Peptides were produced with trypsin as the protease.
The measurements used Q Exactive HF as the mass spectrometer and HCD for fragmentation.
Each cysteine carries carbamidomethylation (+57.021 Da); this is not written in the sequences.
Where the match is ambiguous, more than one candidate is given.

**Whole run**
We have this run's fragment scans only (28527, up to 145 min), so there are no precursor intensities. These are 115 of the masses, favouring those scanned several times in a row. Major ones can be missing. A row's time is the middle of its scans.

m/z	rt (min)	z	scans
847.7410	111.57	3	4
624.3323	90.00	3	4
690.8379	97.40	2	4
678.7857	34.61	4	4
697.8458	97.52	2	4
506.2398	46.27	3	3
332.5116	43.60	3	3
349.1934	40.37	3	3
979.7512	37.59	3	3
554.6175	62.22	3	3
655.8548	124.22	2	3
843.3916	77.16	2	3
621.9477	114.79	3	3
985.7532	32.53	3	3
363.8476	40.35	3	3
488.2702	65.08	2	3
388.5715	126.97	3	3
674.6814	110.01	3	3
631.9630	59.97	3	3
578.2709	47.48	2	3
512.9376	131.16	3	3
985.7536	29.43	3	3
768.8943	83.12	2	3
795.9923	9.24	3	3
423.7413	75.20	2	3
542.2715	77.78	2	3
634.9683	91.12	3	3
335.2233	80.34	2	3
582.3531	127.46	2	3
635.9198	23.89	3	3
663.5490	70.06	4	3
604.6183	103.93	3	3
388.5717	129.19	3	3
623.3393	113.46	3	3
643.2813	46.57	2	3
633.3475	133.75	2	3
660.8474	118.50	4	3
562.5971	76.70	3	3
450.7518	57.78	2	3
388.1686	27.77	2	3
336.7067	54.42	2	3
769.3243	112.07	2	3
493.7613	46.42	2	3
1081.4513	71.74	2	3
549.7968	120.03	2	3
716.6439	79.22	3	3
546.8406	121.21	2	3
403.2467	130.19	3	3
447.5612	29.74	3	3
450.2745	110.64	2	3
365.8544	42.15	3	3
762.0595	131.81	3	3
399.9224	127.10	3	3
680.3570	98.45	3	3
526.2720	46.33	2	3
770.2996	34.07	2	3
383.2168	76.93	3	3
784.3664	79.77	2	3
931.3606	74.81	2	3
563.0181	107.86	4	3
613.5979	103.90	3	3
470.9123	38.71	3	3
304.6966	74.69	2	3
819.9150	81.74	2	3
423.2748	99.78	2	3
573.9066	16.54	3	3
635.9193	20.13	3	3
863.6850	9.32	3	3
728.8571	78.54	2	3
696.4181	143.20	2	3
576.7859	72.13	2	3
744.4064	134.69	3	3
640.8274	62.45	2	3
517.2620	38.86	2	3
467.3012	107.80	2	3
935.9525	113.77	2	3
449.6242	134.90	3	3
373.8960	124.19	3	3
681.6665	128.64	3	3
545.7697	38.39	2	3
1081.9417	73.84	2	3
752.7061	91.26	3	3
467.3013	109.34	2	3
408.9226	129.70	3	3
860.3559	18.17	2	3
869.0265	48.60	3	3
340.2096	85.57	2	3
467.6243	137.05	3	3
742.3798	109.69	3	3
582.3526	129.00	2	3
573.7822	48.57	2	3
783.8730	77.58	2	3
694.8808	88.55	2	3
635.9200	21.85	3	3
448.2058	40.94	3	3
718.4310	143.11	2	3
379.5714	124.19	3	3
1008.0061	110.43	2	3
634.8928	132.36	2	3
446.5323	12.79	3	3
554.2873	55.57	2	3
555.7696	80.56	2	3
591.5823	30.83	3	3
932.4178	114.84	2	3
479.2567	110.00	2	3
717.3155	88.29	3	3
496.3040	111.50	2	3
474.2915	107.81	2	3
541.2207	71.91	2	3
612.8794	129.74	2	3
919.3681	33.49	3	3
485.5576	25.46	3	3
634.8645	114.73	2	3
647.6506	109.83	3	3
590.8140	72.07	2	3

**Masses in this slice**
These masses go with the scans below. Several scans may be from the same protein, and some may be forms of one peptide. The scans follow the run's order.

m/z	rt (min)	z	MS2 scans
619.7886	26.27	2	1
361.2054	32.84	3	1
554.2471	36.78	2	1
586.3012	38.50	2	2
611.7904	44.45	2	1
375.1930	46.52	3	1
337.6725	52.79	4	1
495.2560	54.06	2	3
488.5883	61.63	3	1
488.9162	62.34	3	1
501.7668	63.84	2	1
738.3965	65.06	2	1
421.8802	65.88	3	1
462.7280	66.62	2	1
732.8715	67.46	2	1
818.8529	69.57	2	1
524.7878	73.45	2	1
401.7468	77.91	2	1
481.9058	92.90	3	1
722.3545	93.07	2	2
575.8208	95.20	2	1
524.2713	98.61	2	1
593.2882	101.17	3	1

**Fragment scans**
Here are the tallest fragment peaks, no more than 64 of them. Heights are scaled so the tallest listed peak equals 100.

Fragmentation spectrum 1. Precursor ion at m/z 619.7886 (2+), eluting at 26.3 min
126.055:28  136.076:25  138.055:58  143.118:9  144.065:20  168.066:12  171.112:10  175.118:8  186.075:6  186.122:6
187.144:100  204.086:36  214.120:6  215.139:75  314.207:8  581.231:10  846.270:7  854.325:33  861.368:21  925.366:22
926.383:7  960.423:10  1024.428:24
Peptide candidates: {"TIVASADSDM[+15.9949]GR": "probable"}
Assigned peaks: int. VA-CO 143.118, int. VA 171.112, y1+ 175.118, a2+ 187.144, b2+ 215.139, b3+ 314.207, y5+ 581.231, y8+ 854.325, y9-CH4SO+ 861.368, y9+ 925.366, y10+ 1024.428

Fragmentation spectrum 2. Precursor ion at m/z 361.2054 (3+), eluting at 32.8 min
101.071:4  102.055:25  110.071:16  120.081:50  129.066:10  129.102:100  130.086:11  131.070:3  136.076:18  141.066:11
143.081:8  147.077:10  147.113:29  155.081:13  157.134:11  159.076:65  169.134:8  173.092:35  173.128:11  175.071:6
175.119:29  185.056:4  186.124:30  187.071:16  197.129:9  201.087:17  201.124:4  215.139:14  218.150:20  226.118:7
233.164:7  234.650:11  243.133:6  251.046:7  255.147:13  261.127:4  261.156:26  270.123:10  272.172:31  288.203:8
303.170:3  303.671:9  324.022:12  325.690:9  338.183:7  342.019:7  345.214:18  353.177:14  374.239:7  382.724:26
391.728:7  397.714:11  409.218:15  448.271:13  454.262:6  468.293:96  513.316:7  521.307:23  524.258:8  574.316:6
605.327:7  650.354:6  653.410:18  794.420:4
Peptide candidates: {"DALEGKPVPR": "secure"}
Assigned peaks: imm E 102.055, a2+ 159.076, y1+ 175.119, y3++ 186.124, b2+ 187.071, y4++ 234.650, y2-NH3+ 255.147, y2+ 272.172, y7-H2O++ 382.724, y7++ 391.728, y8++ 448.271, y4+ 468.293, y6+ 653.410

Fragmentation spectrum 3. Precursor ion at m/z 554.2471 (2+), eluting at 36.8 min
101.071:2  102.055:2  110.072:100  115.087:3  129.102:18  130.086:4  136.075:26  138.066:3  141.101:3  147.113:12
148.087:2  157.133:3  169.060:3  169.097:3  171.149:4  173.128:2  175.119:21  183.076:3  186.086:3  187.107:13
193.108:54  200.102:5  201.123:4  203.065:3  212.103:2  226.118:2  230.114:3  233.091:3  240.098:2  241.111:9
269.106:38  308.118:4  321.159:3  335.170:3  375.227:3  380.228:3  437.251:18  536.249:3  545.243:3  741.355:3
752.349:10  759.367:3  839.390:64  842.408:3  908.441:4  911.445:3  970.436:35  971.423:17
Peptide candidates: {"HMSAEDVYR": "secure"}
Assigned peaks: imm E 102.055, imm H 110.072, imm Y 136.075, y1+ 175.119, a2+ 241.111, b2+ 269.106, y2-NH3+ 321.159, y3+ 437.251, parent-H2O++ 545.243, y6+ 752.349, y7+ 839.390, y8+ 970.436

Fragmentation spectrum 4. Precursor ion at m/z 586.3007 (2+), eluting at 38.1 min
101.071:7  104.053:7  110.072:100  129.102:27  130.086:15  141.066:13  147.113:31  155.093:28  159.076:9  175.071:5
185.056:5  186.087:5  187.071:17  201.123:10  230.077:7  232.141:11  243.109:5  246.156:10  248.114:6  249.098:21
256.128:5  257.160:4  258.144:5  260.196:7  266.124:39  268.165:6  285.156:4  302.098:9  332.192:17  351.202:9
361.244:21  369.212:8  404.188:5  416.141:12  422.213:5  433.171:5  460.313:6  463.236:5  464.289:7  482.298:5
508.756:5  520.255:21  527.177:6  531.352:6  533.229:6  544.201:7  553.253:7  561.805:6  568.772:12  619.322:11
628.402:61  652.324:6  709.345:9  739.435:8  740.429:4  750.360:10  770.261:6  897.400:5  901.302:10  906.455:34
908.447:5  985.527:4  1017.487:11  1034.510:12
Peptide candidates: {"ADDNQPAVTIK": "secure"}
Assigned peaks: imm Q 101.071, y1-H2O+ 129.102, y1-NH3+ 130.086, y1+ 147.113, a2+ 159.076, b2+ 187.071, y2+ 260.196, int. PAV 268.165, b3+ 302.098, y3+ 361.244, int. PAVT 369.212, b4+ 416.141, y4+ 460.313, int. PAVTI 482.298, b5-NH3+ 527.177, y5+ 531.352, b5+ 544.201, y6+ 628.402, y7-NH3+ 739.435, y9+ 985.527

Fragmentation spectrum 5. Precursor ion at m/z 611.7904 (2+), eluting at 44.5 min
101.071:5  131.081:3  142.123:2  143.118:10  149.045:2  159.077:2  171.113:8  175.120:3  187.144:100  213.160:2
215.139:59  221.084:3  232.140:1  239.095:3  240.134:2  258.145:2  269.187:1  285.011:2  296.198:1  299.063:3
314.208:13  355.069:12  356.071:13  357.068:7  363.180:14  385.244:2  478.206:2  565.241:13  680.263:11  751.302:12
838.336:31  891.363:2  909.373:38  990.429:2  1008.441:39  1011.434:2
Compared with scan 1, the neutral mass is about 16.00 Da lighter. Recurring here: scan 1's b2+, b3+ and y1+. Moved by the same mass: scan 1's y5+ to 565.241, y8+ to 838.336, y9+ to 909.373, y10+ to 1008.441.
Peptide candidates: {"TIVASADSDMGR": "secure"}
Assigned peaks: int. AS-CO 131.081, int. VA-CO 143.118, int. AS 159.077, int. VA 171.113, y1+ 175.120, a2+ 187.144, int. IV 213.160, b2+ 215.139, y2+ 232.140, int. VAS-H2O 240.134, int. VAS 258.145, b3-H2O+ 296.198, b3+ 314.208, y3+ 363.180, b4+ 385.244, y4+ 478.206, y5+ 565.241, y6+ 680.263, y7+ 751.302, y8+ 838.336, y9-H2O+ 891.363, y9+ 909.373, y10-H2O+ 990.429, y10+ 1008.441

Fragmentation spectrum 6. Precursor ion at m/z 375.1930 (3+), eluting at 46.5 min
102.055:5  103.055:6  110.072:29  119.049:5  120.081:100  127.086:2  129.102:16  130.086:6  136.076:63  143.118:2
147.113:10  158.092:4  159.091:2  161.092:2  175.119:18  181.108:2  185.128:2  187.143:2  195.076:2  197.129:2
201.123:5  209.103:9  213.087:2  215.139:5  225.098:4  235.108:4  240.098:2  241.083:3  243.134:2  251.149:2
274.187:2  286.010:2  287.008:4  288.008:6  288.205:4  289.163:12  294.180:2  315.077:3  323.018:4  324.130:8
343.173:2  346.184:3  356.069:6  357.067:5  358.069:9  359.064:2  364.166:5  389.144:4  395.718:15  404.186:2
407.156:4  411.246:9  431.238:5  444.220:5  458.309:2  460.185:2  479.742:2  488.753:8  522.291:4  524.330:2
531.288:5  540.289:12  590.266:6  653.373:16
Peptide candidates: {"FDAHLEHVR": "secure"}
Assigned peaks: imm E 102.055, imm H 110.072, imm F 120.081, y1-NH3+ 158.092, y1+ 175.119, int. AH-CO 181.108, int. AH 209.103, int. LE-CO 215.139, a2+ 235.108, int. LE 243.134, int. HL 251.149, y2+ 274.187, int. DAH 324.130, y6++ 395.718, y3+ 411.246, y7++ 431.238, y8-H2O++ 479.742, y8++ 488.753, y4+ 540.289, y5+ 653.373

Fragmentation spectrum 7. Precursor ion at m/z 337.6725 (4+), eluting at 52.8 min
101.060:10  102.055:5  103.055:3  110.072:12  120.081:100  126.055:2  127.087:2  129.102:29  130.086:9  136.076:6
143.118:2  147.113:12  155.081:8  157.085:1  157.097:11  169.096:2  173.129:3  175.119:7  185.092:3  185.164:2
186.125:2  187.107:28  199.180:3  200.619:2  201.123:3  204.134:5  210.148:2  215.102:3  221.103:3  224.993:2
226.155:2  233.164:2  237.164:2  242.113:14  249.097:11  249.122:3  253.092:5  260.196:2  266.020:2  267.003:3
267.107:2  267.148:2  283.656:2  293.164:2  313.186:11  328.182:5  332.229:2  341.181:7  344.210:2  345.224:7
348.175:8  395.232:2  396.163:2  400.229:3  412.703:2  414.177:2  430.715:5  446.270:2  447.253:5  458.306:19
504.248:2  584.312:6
Peptide candidates: {"SPGVFFEHDKGK": "secure"}
Assigned peaks: imm E 102.055, imm H 110.072, imm F 120.081, int. PG-CO 127.087, y1-H2O+ 129.102, y1-NH3+ 130.086, y1+ 147.113, int. PG 155.081, a2+ 157.097, b2+ 185.092, y2-H2O+ 186.125, y2-NH3+ 187.107, y2+ 204.134, b3+ 242.113, int. EH-H2O 249.097, int. HD 253.092, int. EH 267.107, y5-H2O++ 283.656, a4+ 313.186, y3+ 332.229, b4+ 341.181, y6-H2O++ 348.175, int. FEH-H2O 396.163, int. FEH 414.177, y7++ 430.715, y4+ 447.253, y8++ 504.248, y5+ 584.312

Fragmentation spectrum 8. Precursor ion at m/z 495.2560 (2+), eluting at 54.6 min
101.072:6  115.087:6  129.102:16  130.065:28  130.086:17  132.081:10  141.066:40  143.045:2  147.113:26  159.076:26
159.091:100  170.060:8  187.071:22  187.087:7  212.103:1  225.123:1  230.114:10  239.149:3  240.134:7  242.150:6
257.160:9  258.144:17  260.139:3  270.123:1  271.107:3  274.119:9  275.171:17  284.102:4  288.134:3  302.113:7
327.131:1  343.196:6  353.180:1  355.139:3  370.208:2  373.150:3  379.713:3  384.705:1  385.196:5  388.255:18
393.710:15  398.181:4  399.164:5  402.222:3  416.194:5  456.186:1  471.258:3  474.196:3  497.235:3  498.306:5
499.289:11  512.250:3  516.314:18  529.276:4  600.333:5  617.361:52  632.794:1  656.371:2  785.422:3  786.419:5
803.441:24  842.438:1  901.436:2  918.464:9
Peptide candidates: {"ADWTQLQK": "secure"}
Assigned peaks: imm Q 101.072, y1-H2O+ 129.102, y1-NH3+ 130.086, y1+ 147.113, a2+ 159.076, imm W 159.091, b2+ 187.071, int. TQ-H2O 212.103, int. TQ 230.114, int. QL 242.150, y2-H2O+ 257.160, y2-NH3+ 258.144, int. WT-CO 260.139, int. WT-H2O 270.123, int. DW-CO 274.119, y2+ 275.171, int. WT 288.134, int. DW 302.113, int. TQL 343.196, b3-H2O+ 355.139, int. QLQ 370.208, b3+ 373.150, y3+ 388.255, y6-NH3++ 393.710, int. WTQ-H2O 398.181, y6++ 402.222, int. WTQ 416.194, b4-H2O+ 456.186, int. TQLQ 471.258, b4+ 474.196, y4-H2O+ 498.306, y4-NH3+ 499.289, y4+ 516.314, int. WTQL 529.276, y5-NH3+ 600.333, y5+ 617.361, y6-H2O+ 785.422, y6-NH3+ 786.419, y6+ 803.441, y7-NH3+ 901.436, y7+ 918.464

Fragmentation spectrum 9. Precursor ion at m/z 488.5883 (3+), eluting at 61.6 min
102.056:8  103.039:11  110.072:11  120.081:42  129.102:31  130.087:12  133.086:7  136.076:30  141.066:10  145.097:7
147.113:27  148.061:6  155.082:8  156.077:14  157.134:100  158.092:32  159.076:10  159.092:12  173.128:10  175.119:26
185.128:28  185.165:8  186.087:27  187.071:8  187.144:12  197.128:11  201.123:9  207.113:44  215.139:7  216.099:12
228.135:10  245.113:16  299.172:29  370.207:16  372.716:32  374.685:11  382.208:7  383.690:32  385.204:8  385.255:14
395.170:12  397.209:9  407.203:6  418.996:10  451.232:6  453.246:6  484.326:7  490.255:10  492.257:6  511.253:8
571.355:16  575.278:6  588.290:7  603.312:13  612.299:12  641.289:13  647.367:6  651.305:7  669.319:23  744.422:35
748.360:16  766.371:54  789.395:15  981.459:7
Peptide candidates: {"ALNAITNPGTNSYK": "secure"}
Assigned peaks: y1-H2O+ 129.102, y1-NH3+ 130.087, imm Y 136.076, y1+ 147.113, a2+ 157.134, b2+ 185.128, b3+ 299.172, b4+ 370.207, y7-H2O++ 374.685, y7++ 383.690, y3+ 397.209, y4+ 511.253, y5+ 612.299, y6-H2O+ 651.305, y6+ 669.319, y7-H2O+ 748.360, y7+ 766.371, y9+ 981.459

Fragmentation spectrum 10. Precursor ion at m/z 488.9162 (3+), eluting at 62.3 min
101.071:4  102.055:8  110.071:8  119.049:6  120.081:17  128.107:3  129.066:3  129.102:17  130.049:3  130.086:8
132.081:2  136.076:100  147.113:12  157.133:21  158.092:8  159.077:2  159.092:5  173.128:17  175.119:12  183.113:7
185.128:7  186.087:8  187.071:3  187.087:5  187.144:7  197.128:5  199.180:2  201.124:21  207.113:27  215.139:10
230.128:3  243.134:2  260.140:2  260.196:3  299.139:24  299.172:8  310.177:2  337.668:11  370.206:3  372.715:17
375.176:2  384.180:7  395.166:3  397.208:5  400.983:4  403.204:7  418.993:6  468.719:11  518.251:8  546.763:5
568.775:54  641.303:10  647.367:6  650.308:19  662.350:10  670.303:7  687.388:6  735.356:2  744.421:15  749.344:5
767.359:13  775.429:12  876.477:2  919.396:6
Against scan 9, this peptide measures about 0.98 Da heavier. The peaks in common include scan 9's b2+, b3+, b4+, y1+ and y3+. Moved by the same mass, divided by the ion's charge: scan 9's y6+ to 670.303, y7+ to 767.359, y7++ to 384.180.
Peptide candidates: {"ALNAITNPGTN[+0.9840]SYK": "probable"}
Assigned peaks: y1-H2O+ 129.102, y1-NH3+ 130.086, imm Y 136.076, y1+ 147.113, a2+ 157.133, b2+ 185.128, b3+ 299.172, y2+ 310.177, b4+ 370.206, y7-H2O++ 375.176, y7++ 384.180, y3+ 397.208, y6+ 670.303, y7-H2O+ 749.344, y7+ 767.359

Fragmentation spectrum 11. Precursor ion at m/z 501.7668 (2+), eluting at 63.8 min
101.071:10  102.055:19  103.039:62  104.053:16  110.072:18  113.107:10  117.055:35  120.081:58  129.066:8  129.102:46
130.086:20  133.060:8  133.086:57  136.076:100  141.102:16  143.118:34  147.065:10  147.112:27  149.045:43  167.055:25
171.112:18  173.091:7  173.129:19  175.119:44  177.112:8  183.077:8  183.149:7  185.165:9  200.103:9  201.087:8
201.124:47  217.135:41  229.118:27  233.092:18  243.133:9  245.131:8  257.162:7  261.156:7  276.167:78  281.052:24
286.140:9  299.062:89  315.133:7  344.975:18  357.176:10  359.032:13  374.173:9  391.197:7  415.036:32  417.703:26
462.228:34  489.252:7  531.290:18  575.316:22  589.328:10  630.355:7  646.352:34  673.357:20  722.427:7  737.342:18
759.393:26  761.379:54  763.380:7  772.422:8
Peptide candidates: {"AGLDALADTR": "secure"}
Assigned peaks: a2+ 101.071, b2+ 129.066, y1+ 175.119, y2+ 276.167, int. GLD 286.140, b4+ 357.176, y3+ 391.197, y4+ 462.228, y5+ 575.316, y6+ 646.352, y7+ 761.379

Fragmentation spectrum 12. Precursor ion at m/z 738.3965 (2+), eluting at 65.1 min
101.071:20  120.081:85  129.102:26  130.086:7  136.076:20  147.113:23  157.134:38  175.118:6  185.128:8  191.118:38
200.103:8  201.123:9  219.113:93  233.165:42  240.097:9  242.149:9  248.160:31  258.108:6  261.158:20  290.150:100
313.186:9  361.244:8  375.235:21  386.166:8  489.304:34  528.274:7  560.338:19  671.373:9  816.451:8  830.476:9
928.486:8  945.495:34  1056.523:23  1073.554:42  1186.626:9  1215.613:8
Peptide candidates: {"FAAIQEQQAQLTK": "secure"}
Assigned peaks: imm Q 101.071, imm F 120.081, y1-H2O+ 129.102, y1-NH3+ 130.086, y1+ 147.113, int. AI-CO 157.134, int. AI 185.128, a2+ 191.118, int. QA 200.103, b2+ 219.113, int. QE-H2O 240.097, int. IQ 242.149, y2+ 248.160, int. QE 258.108, b3+ 290.150, int. AIQ 313.186, y3+ 361.244, int. QEQ 386.166, y4+ 489.304, y9-H2O++ 528.274, y5+ 560.338, y6-NH3+ 671.373, y7+ 816.451, y8-NH3+ 928.486, y8+ 945.495, y9-NH3+ 1056.523, y9+ 1073.554, y10+ 1186.626

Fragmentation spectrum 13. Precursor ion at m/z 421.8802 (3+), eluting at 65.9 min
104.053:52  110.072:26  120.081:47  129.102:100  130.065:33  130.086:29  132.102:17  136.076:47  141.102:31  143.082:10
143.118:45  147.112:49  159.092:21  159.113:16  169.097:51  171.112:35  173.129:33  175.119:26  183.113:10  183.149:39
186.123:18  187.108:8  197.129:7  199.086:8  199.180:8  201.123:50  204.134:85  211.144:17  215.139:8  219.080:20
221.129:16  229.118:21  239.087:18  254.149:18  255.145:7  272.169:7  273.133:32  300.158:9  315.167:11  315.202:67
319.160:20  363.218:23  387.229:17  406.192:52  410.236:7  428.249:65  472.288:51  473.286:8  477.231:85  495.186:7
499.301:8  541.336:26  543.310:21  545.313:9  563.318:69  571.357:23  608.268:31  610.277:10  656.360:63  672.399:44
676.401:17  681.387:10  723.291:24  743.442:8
Peptide candidates: {"KGELLDMASDGK": "secure"}
Assigned peaks: imm M 104.053, y1-H2O+ 129.102, y1-NH3+ 130.086, y1+ 147.112, b2-NH3+ 169.097, b2+ 186.123, y2-NH3+ 187.108, y2+ 204.134, int. GEL 300.158, b3+ 315.167, y3+ 319.160, y4+ 406.192, b4-H2O+ 410.236, b4+ 428.249, y5+ 477.231, b5+ 541.336, y6+ 608.268, b6+ 656.360, y7+ 723.291

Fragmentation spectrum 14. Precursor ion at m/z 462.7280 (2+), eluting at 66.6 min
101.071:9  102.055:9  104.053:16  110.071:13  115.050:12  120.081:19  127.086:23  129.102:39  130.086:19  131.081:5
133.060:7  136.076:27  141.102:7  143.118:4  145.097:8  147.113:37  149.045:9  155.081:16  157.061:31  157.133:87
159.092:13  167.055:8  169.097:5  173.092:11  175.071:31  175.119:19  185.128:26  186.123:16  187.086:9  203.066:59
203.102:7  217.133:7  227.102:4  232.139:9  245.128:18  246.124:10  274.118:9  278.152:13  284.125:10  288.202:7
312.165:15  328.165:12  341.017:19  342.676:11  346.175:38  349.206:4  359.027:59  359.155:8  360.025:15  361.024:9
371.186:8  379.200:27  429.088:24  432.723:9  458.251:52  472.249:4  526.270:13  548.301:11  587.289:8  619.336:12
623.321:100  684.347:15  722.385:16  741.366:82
Peptide candidates: {"SDVPFTMK": "secure"}
Assigned peaks: imm M 104.053, imm F 120.081, y1-H2O+ 129.102, y1-NH3+ 130.086, y1+ 147.113, a2+ 175.071, b2+ 203.066, y2+ 278.152, b3-H2O+ 284.125, y5++ 312.165, int. PFT-H2O 328.165, int. PFT 346.175, y3+ 379.200, y4+ 526.270, y5+ 623.321, y6+ 722.385

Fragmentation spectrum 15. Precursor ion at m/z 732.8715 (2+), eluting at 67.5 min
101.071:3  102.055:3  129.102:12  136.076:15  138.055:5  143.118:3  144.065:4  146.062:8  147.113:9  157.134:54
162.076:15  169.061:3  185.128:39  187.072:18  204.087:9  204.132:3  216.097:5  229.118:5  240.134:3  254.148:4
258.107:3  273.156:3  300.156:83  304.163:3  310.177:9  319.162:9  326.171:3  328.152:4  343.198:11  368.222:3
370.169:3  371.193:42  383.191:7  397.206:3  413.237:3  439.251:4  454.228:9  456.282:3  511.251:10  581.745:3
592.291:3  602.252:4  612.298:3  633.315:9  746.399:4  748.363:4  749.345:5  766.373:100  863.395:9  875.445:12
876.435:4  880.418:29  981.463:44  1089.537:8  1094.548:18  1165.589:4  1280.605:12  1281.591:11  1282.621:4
The same neutral mass as scan 10, at another charge, but 5 min later. A modification may sit on another residue here, which would move the fragments between the two sites. The peaks in common include scan 10's b2+, y1+, y2+ and y3+.
Peptide candidates: {"ALN[+0.9840]AITNPGTNSYK": "secure"}
Assigned peaks: y1-H2O+ 129.102, imm Y 136.076, y1+ 147.113, a2+ 157.134, b2+ 185.128, int. N[+0.9840]A 187.072, int. TN 216.097, int. LN[+0.9840] 229.118, b3+ 300.156, y2+ 310.177, a4+ 343.198, int. TNPG 370.169, b4+ 371.193, y3+ 397.206, int. LN[+0.9840]AI 413.237, y4+ 511.251, y5+ 612.298, y7-H2O+ 748.363, y7-NH3+ 749.345, y7+ 766.373, y8-NH3+ 863.395, y8+ 880.418, y9+ 981.463, y10+ 1094.548, y11+ 1165.589, y12+ 1280.605

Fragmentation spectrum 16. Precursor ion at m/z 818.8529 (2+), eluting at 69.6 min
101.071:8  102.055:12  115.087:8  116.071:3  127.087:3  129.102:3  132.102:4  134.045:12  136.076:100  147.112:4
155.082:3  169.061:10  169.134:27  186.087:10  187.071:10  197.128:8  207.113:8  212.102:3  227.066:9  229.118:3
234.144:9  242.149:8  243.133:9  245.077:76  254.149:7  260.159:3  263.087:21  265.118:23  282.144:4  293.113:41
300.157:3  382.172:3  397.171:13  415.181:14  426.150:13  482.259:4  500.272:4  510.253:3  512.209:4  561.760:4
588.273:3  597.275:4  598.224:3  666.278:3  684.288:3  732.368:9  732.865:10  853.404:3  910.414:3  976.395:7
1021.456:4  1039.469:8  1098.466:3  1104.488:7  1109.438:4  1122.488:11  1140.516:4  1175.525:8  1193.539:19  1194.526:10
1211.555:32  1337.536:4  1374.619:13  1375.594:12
Peptide candidates: {"EGLDITSHGETAYED": "secure"}
Assigned peaks: a1+ 102.055, y1+ 134.045, imm Y 136.076, b2-H2O+ 169.061, b2+ 187.071, int. LD 229.118, y2-H2O+ 245.077, y2+ 263.087, int. YE-CO 265.118, b3-H2O+ 282.144, int. YE 293.113, b3+ 300.157, b4-H2O+ 397.171, b4+ 415.181, y3+ 426.150, b5-H2O+ 510.253, b11-H2O++ 561.760, b12-H2O++ 597.275, b8+ 853.404, b10-H2O+ 1021.456, b10+ 1039.469, y10+ 1109.438, b11+ 1140.516, b12-H2O+ 1193.539, b12+ 1211.555, y12+ 1337.536, b13+ 1374.619

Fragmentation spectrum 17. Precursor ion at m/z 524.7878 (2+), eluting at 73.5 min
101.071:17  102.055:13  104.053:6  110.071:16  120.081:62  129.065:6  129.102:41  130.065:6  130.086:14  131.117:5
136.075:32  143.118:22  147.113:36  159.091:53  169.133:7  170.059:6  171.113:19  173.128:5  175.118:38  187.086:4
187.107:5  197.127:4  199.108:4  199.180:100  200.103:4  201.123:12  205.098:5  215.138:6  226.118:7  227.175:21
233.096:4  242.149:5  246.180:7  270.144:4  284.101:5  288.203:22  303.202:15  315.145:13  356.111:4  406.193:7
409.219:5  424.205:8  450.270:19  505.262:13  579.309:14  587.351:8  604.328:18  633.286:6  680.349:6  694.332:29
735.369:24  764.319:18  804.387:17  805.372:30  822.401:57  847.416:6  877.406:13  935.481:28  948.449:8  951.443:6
Peptide candidates: {"ILQDEFGVK": "secure"}
Assigned peaks: imm Q 101.071, imm E 102.055, imm F 120.081, y1-H2O+ 129.102, y1-NH3+ 130.086, y1+ 147.113, a2+ 199.180, int. FG 205.098, b2+ 227.175, int. LQ 242.149, y2+ 246.180, y3+ 303.202, y4+ 450.270, y5+ 579.309, y6+ 694.332, y7-H2O+ 804.387, y7-NH3+ 805.372, y7+ 822.401, y8+ 935.481

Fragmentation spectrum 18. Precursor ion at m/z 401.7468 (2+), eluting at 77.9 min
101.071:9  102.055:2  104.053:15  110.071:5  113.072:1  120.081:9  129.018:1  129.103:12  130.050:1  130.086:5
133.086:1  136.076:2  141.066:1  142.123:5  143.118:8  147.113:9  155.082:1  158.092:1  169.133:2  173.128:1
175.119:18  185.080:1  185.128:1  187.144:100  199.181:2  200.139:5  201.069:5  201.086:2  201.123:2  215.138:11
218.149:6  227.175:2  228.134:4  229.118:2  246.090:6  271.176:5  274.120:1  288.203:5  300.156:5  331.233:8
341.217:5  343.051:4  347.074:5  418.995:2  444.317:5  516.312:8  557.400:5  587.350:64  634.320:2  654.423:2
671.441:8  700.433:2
Peptide candidates: {"MNLILAK": "secure"}
Assigned peaks: imm M 104.053, y1-H2O+ 129.103, y1-NH3+ 130.086, y1+ 147.113, y2-H2O+ 200.139, y2-NH3+ 201.123, y2+ 218.149, b2+ 246.090, y3+ 331.233, y4+ 444.317, y5+ 557.400, y6-NH3+ 654.423, y6+ 671.441

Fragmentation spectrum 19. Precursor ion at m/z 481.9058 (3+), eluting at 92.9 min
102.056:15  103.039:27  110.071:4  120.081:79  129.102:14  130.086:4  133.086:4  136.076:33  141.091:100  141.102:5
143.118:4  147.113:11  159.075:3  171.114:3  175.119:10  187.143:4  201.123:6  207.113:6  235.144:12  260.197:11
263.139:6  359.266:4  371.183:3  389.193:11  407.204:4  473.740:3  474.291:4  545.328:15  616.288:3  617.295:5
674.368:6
Peptide candidates: {"YVSDASFEADVLK": "secure"}
Assigned peaks: imm E 102.056, imm F 120.081, y1-H2O+ 129.102, y1-NH3+ 130.086, imm Y 136.076, y1+ 147.113, int. AS 159.075, a2+ 235.144, y2+ 260.197, b2+ 263.139, y3+ 359.266, y4+ 474.291, y5+ 545.328, y6+ 674.368

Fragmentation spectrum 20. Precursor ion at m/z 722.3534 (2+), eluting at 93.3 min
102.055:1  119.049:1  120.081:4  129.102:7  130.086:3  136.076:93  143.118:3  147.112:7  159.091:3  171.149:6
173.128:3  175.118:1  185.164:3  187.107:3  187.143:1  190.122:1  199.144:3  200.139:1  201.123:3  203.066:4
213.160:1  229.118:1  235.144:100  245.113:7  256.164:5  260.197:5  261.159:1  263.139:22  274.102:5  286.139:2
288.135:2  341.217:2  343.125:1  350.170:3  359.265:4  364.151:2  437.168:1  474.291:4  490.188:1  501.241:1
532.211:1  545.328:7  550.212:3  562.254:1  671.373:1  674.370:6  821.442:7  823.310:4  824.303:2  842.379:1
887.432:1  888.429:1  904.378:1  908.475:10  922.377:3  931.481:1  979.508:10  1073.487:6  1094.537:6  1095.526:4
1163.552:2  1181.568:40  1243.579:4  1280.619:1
Same neutral mass as scan 19, at another charge and at about the same time. Recurring here: that scan's b2+, y1+, y2+, y3+, y4+, y5+ and y6+.
Peptide candidates: {"YVSDASFEADVLK": "secure"}
Assigned peaks: imm E 102.055, imm F 120.081, y1-H2O+ 129.102, y1-NH3+ 130.086, imm Y 136.076, y1+ 147.112, int. VL-CO 185.164, int. VS 187.107, int. SD 203.066, int. VL 213.160, a2+ 235.144, y2+ 260.197, b2+ 263.139, int. SDA 274.102, int. ADV 286.139, b3+ 350.170, y3+ 359.265, int. SFE 364.151, y4+ 474.291, y5+ 545.328, y6+ 674.370, y7+ 821.442, y8+ 908.475, y9+ 979.508, y10+ 1094.537, y11-H2O+ 1163.552, y11+ 1181.568

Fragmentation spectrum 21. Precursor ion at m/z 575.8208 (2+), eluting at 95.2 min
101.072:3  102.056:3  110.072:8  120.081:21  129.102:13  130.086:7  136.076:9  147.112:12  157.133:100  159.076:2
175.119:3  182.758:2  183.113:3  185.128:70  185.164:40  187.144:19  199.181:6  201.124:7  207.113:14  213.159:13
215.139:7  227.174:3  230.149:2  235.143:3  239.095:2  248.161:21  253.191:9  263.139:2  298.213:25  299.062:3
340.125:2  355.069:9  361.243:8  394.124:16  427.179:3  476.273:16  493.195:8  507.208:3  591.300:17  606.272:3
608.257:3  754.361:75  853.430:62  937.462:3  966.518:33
Peptide candidates: {"ALIVYDDLTK": "secure"}
Assigned peaks: y1-H2O+ 129.102, y1-NH3+ 130.086, imm Y 136.076, y1+ 147.112, a2+ 157.133, b2+ 185.128, int. IV-CO 185.164, int. LT-CO 187.144, int. LI-CO 199.181, int. IV 213.159, int. LT 215.139, int. LI 227.174, y2-H2O+ 230.149, int. VY-CO 235.143, y2+ 248.161, int. VY 263.139, b3+ 298.213, y3+ 361.243, int. YDD 394.124, y4+ 476.273, int. VYDD 493.195, int. YDDL 507.208, y5+ 591.300, y6+ 754.361, y7+ 853.430, y8+ 966.518

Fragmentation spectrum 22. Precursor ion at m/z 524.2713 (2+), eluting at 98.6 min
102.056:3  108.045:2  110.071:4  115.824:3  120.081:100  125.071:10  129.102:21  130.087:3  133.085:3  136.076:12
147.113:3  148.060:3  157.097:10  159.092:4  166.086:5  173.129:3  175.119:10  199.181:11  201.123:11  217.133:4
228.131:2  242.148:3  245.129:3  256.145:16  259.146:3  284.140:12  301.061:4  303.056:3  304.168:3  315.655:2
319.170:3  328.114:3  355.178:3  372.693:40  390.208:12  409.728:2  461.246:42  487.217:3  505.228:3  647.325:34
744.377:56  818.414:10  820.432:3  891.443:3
Peptide candidates: {"GVFPWAASGR": "secure"}
Assigned peaks: imm F 120.081, a2+ 129.102, b2+ 157.097, imm W 159.092, y1+ 175.119, int. FP-CO 217.133, int. FP 245.129, int. PW-CO 256.145, int. PW 284.140, b3+ 304.168, y6-NH3++ 315.655, y3+ 319.170, int. PWA 355.178, y7++ 372.693, y4+ 390.208, y5+ 461.246, y6+ 647.325, y7+ 744.377, y8+ 891.443

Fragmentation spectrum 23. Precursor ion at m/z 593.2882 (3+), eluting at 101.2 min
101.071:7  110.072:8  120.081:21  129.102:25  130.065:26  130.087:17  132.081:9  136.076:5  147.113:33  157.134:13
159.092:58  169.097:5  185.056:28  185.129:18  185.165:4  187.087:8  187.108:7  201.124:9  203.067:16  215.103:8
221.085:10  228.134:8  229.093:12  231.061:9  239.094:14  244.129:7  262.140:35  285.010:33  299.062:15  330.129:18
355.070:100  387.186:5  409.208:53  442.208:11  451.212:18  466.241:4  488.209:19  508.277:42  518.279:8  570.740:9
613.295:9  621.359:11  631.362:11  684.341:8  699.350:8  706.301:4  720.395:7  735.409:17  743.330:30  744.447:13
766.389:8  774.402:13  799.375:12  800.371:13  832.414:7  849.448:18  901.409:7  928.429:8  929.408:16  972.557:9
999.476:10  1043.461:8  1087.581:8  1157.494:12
Peptide candidates: {"DDTRPTGWNNLVFDK": "secure"}
Assigned peaks: imm F 120.081, y1-H2O+ 129.102, y1-NH3+ 130.087, y1+ 147.113, imm W 159.092, a2+ 203.067, int. NL 228.134, int. NN 229.093, b2+ 231.061, y2-H2O+ 244.129, y2+ 262.140, y3+ 409.208, int. PTGW 442.208, b4+ 488.209, y4+ 508.277, b10-NH3++ 570.740, y5+ 621.359, y6+ 735.409, b7+ 743.330, y13++ 774.402, y7-NH3+ 832.414, y7+ 849.448, a8+ 901.409, b8+ 929.408, b9+ 1043.461, b10+ 1157.494

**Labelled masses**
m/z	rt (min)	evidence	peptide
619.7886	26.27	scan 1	TIVASADSDM[+15.9949]GR
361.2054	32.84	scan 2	DALEGKPVPR
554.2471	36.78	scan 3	HMSAEDVYR
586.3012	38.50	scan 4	ADDNQPAVTIK
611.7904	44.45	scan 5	TIVASADSDMGR
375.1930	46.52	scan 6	FDAHLEHVR
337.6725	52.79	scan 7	SPGVFFEHDKGK
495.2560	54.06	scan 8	ADWTQLQK
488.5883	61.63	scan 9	ALNAITNPGTNSYK
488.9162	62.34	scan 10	ALNAITNPGTN[+0.9840]SYK
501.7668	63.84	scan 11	AGLDALADTR
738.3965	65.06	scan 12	FAAIQEQQAQLTK
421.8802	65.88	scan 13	KGELLDMASDGK
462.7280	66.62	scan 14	SDVPFTMK
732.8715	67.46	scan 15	ALN[+0.9840]AITNPGTNSYK
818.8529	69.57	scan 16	EGLDITSHGETAYED
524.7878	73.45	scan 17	ILQDEFGVK
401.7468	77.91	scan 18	MNLILAK
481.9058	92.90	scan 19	YVSDASFEADVLK
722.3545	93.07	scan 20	YVSDASFEADVLK
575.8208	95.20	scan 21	ALIVYDDLTK
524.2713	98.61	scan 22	GVFPWAASGR
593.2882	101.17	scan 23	DDTRPTGWNNLVFDK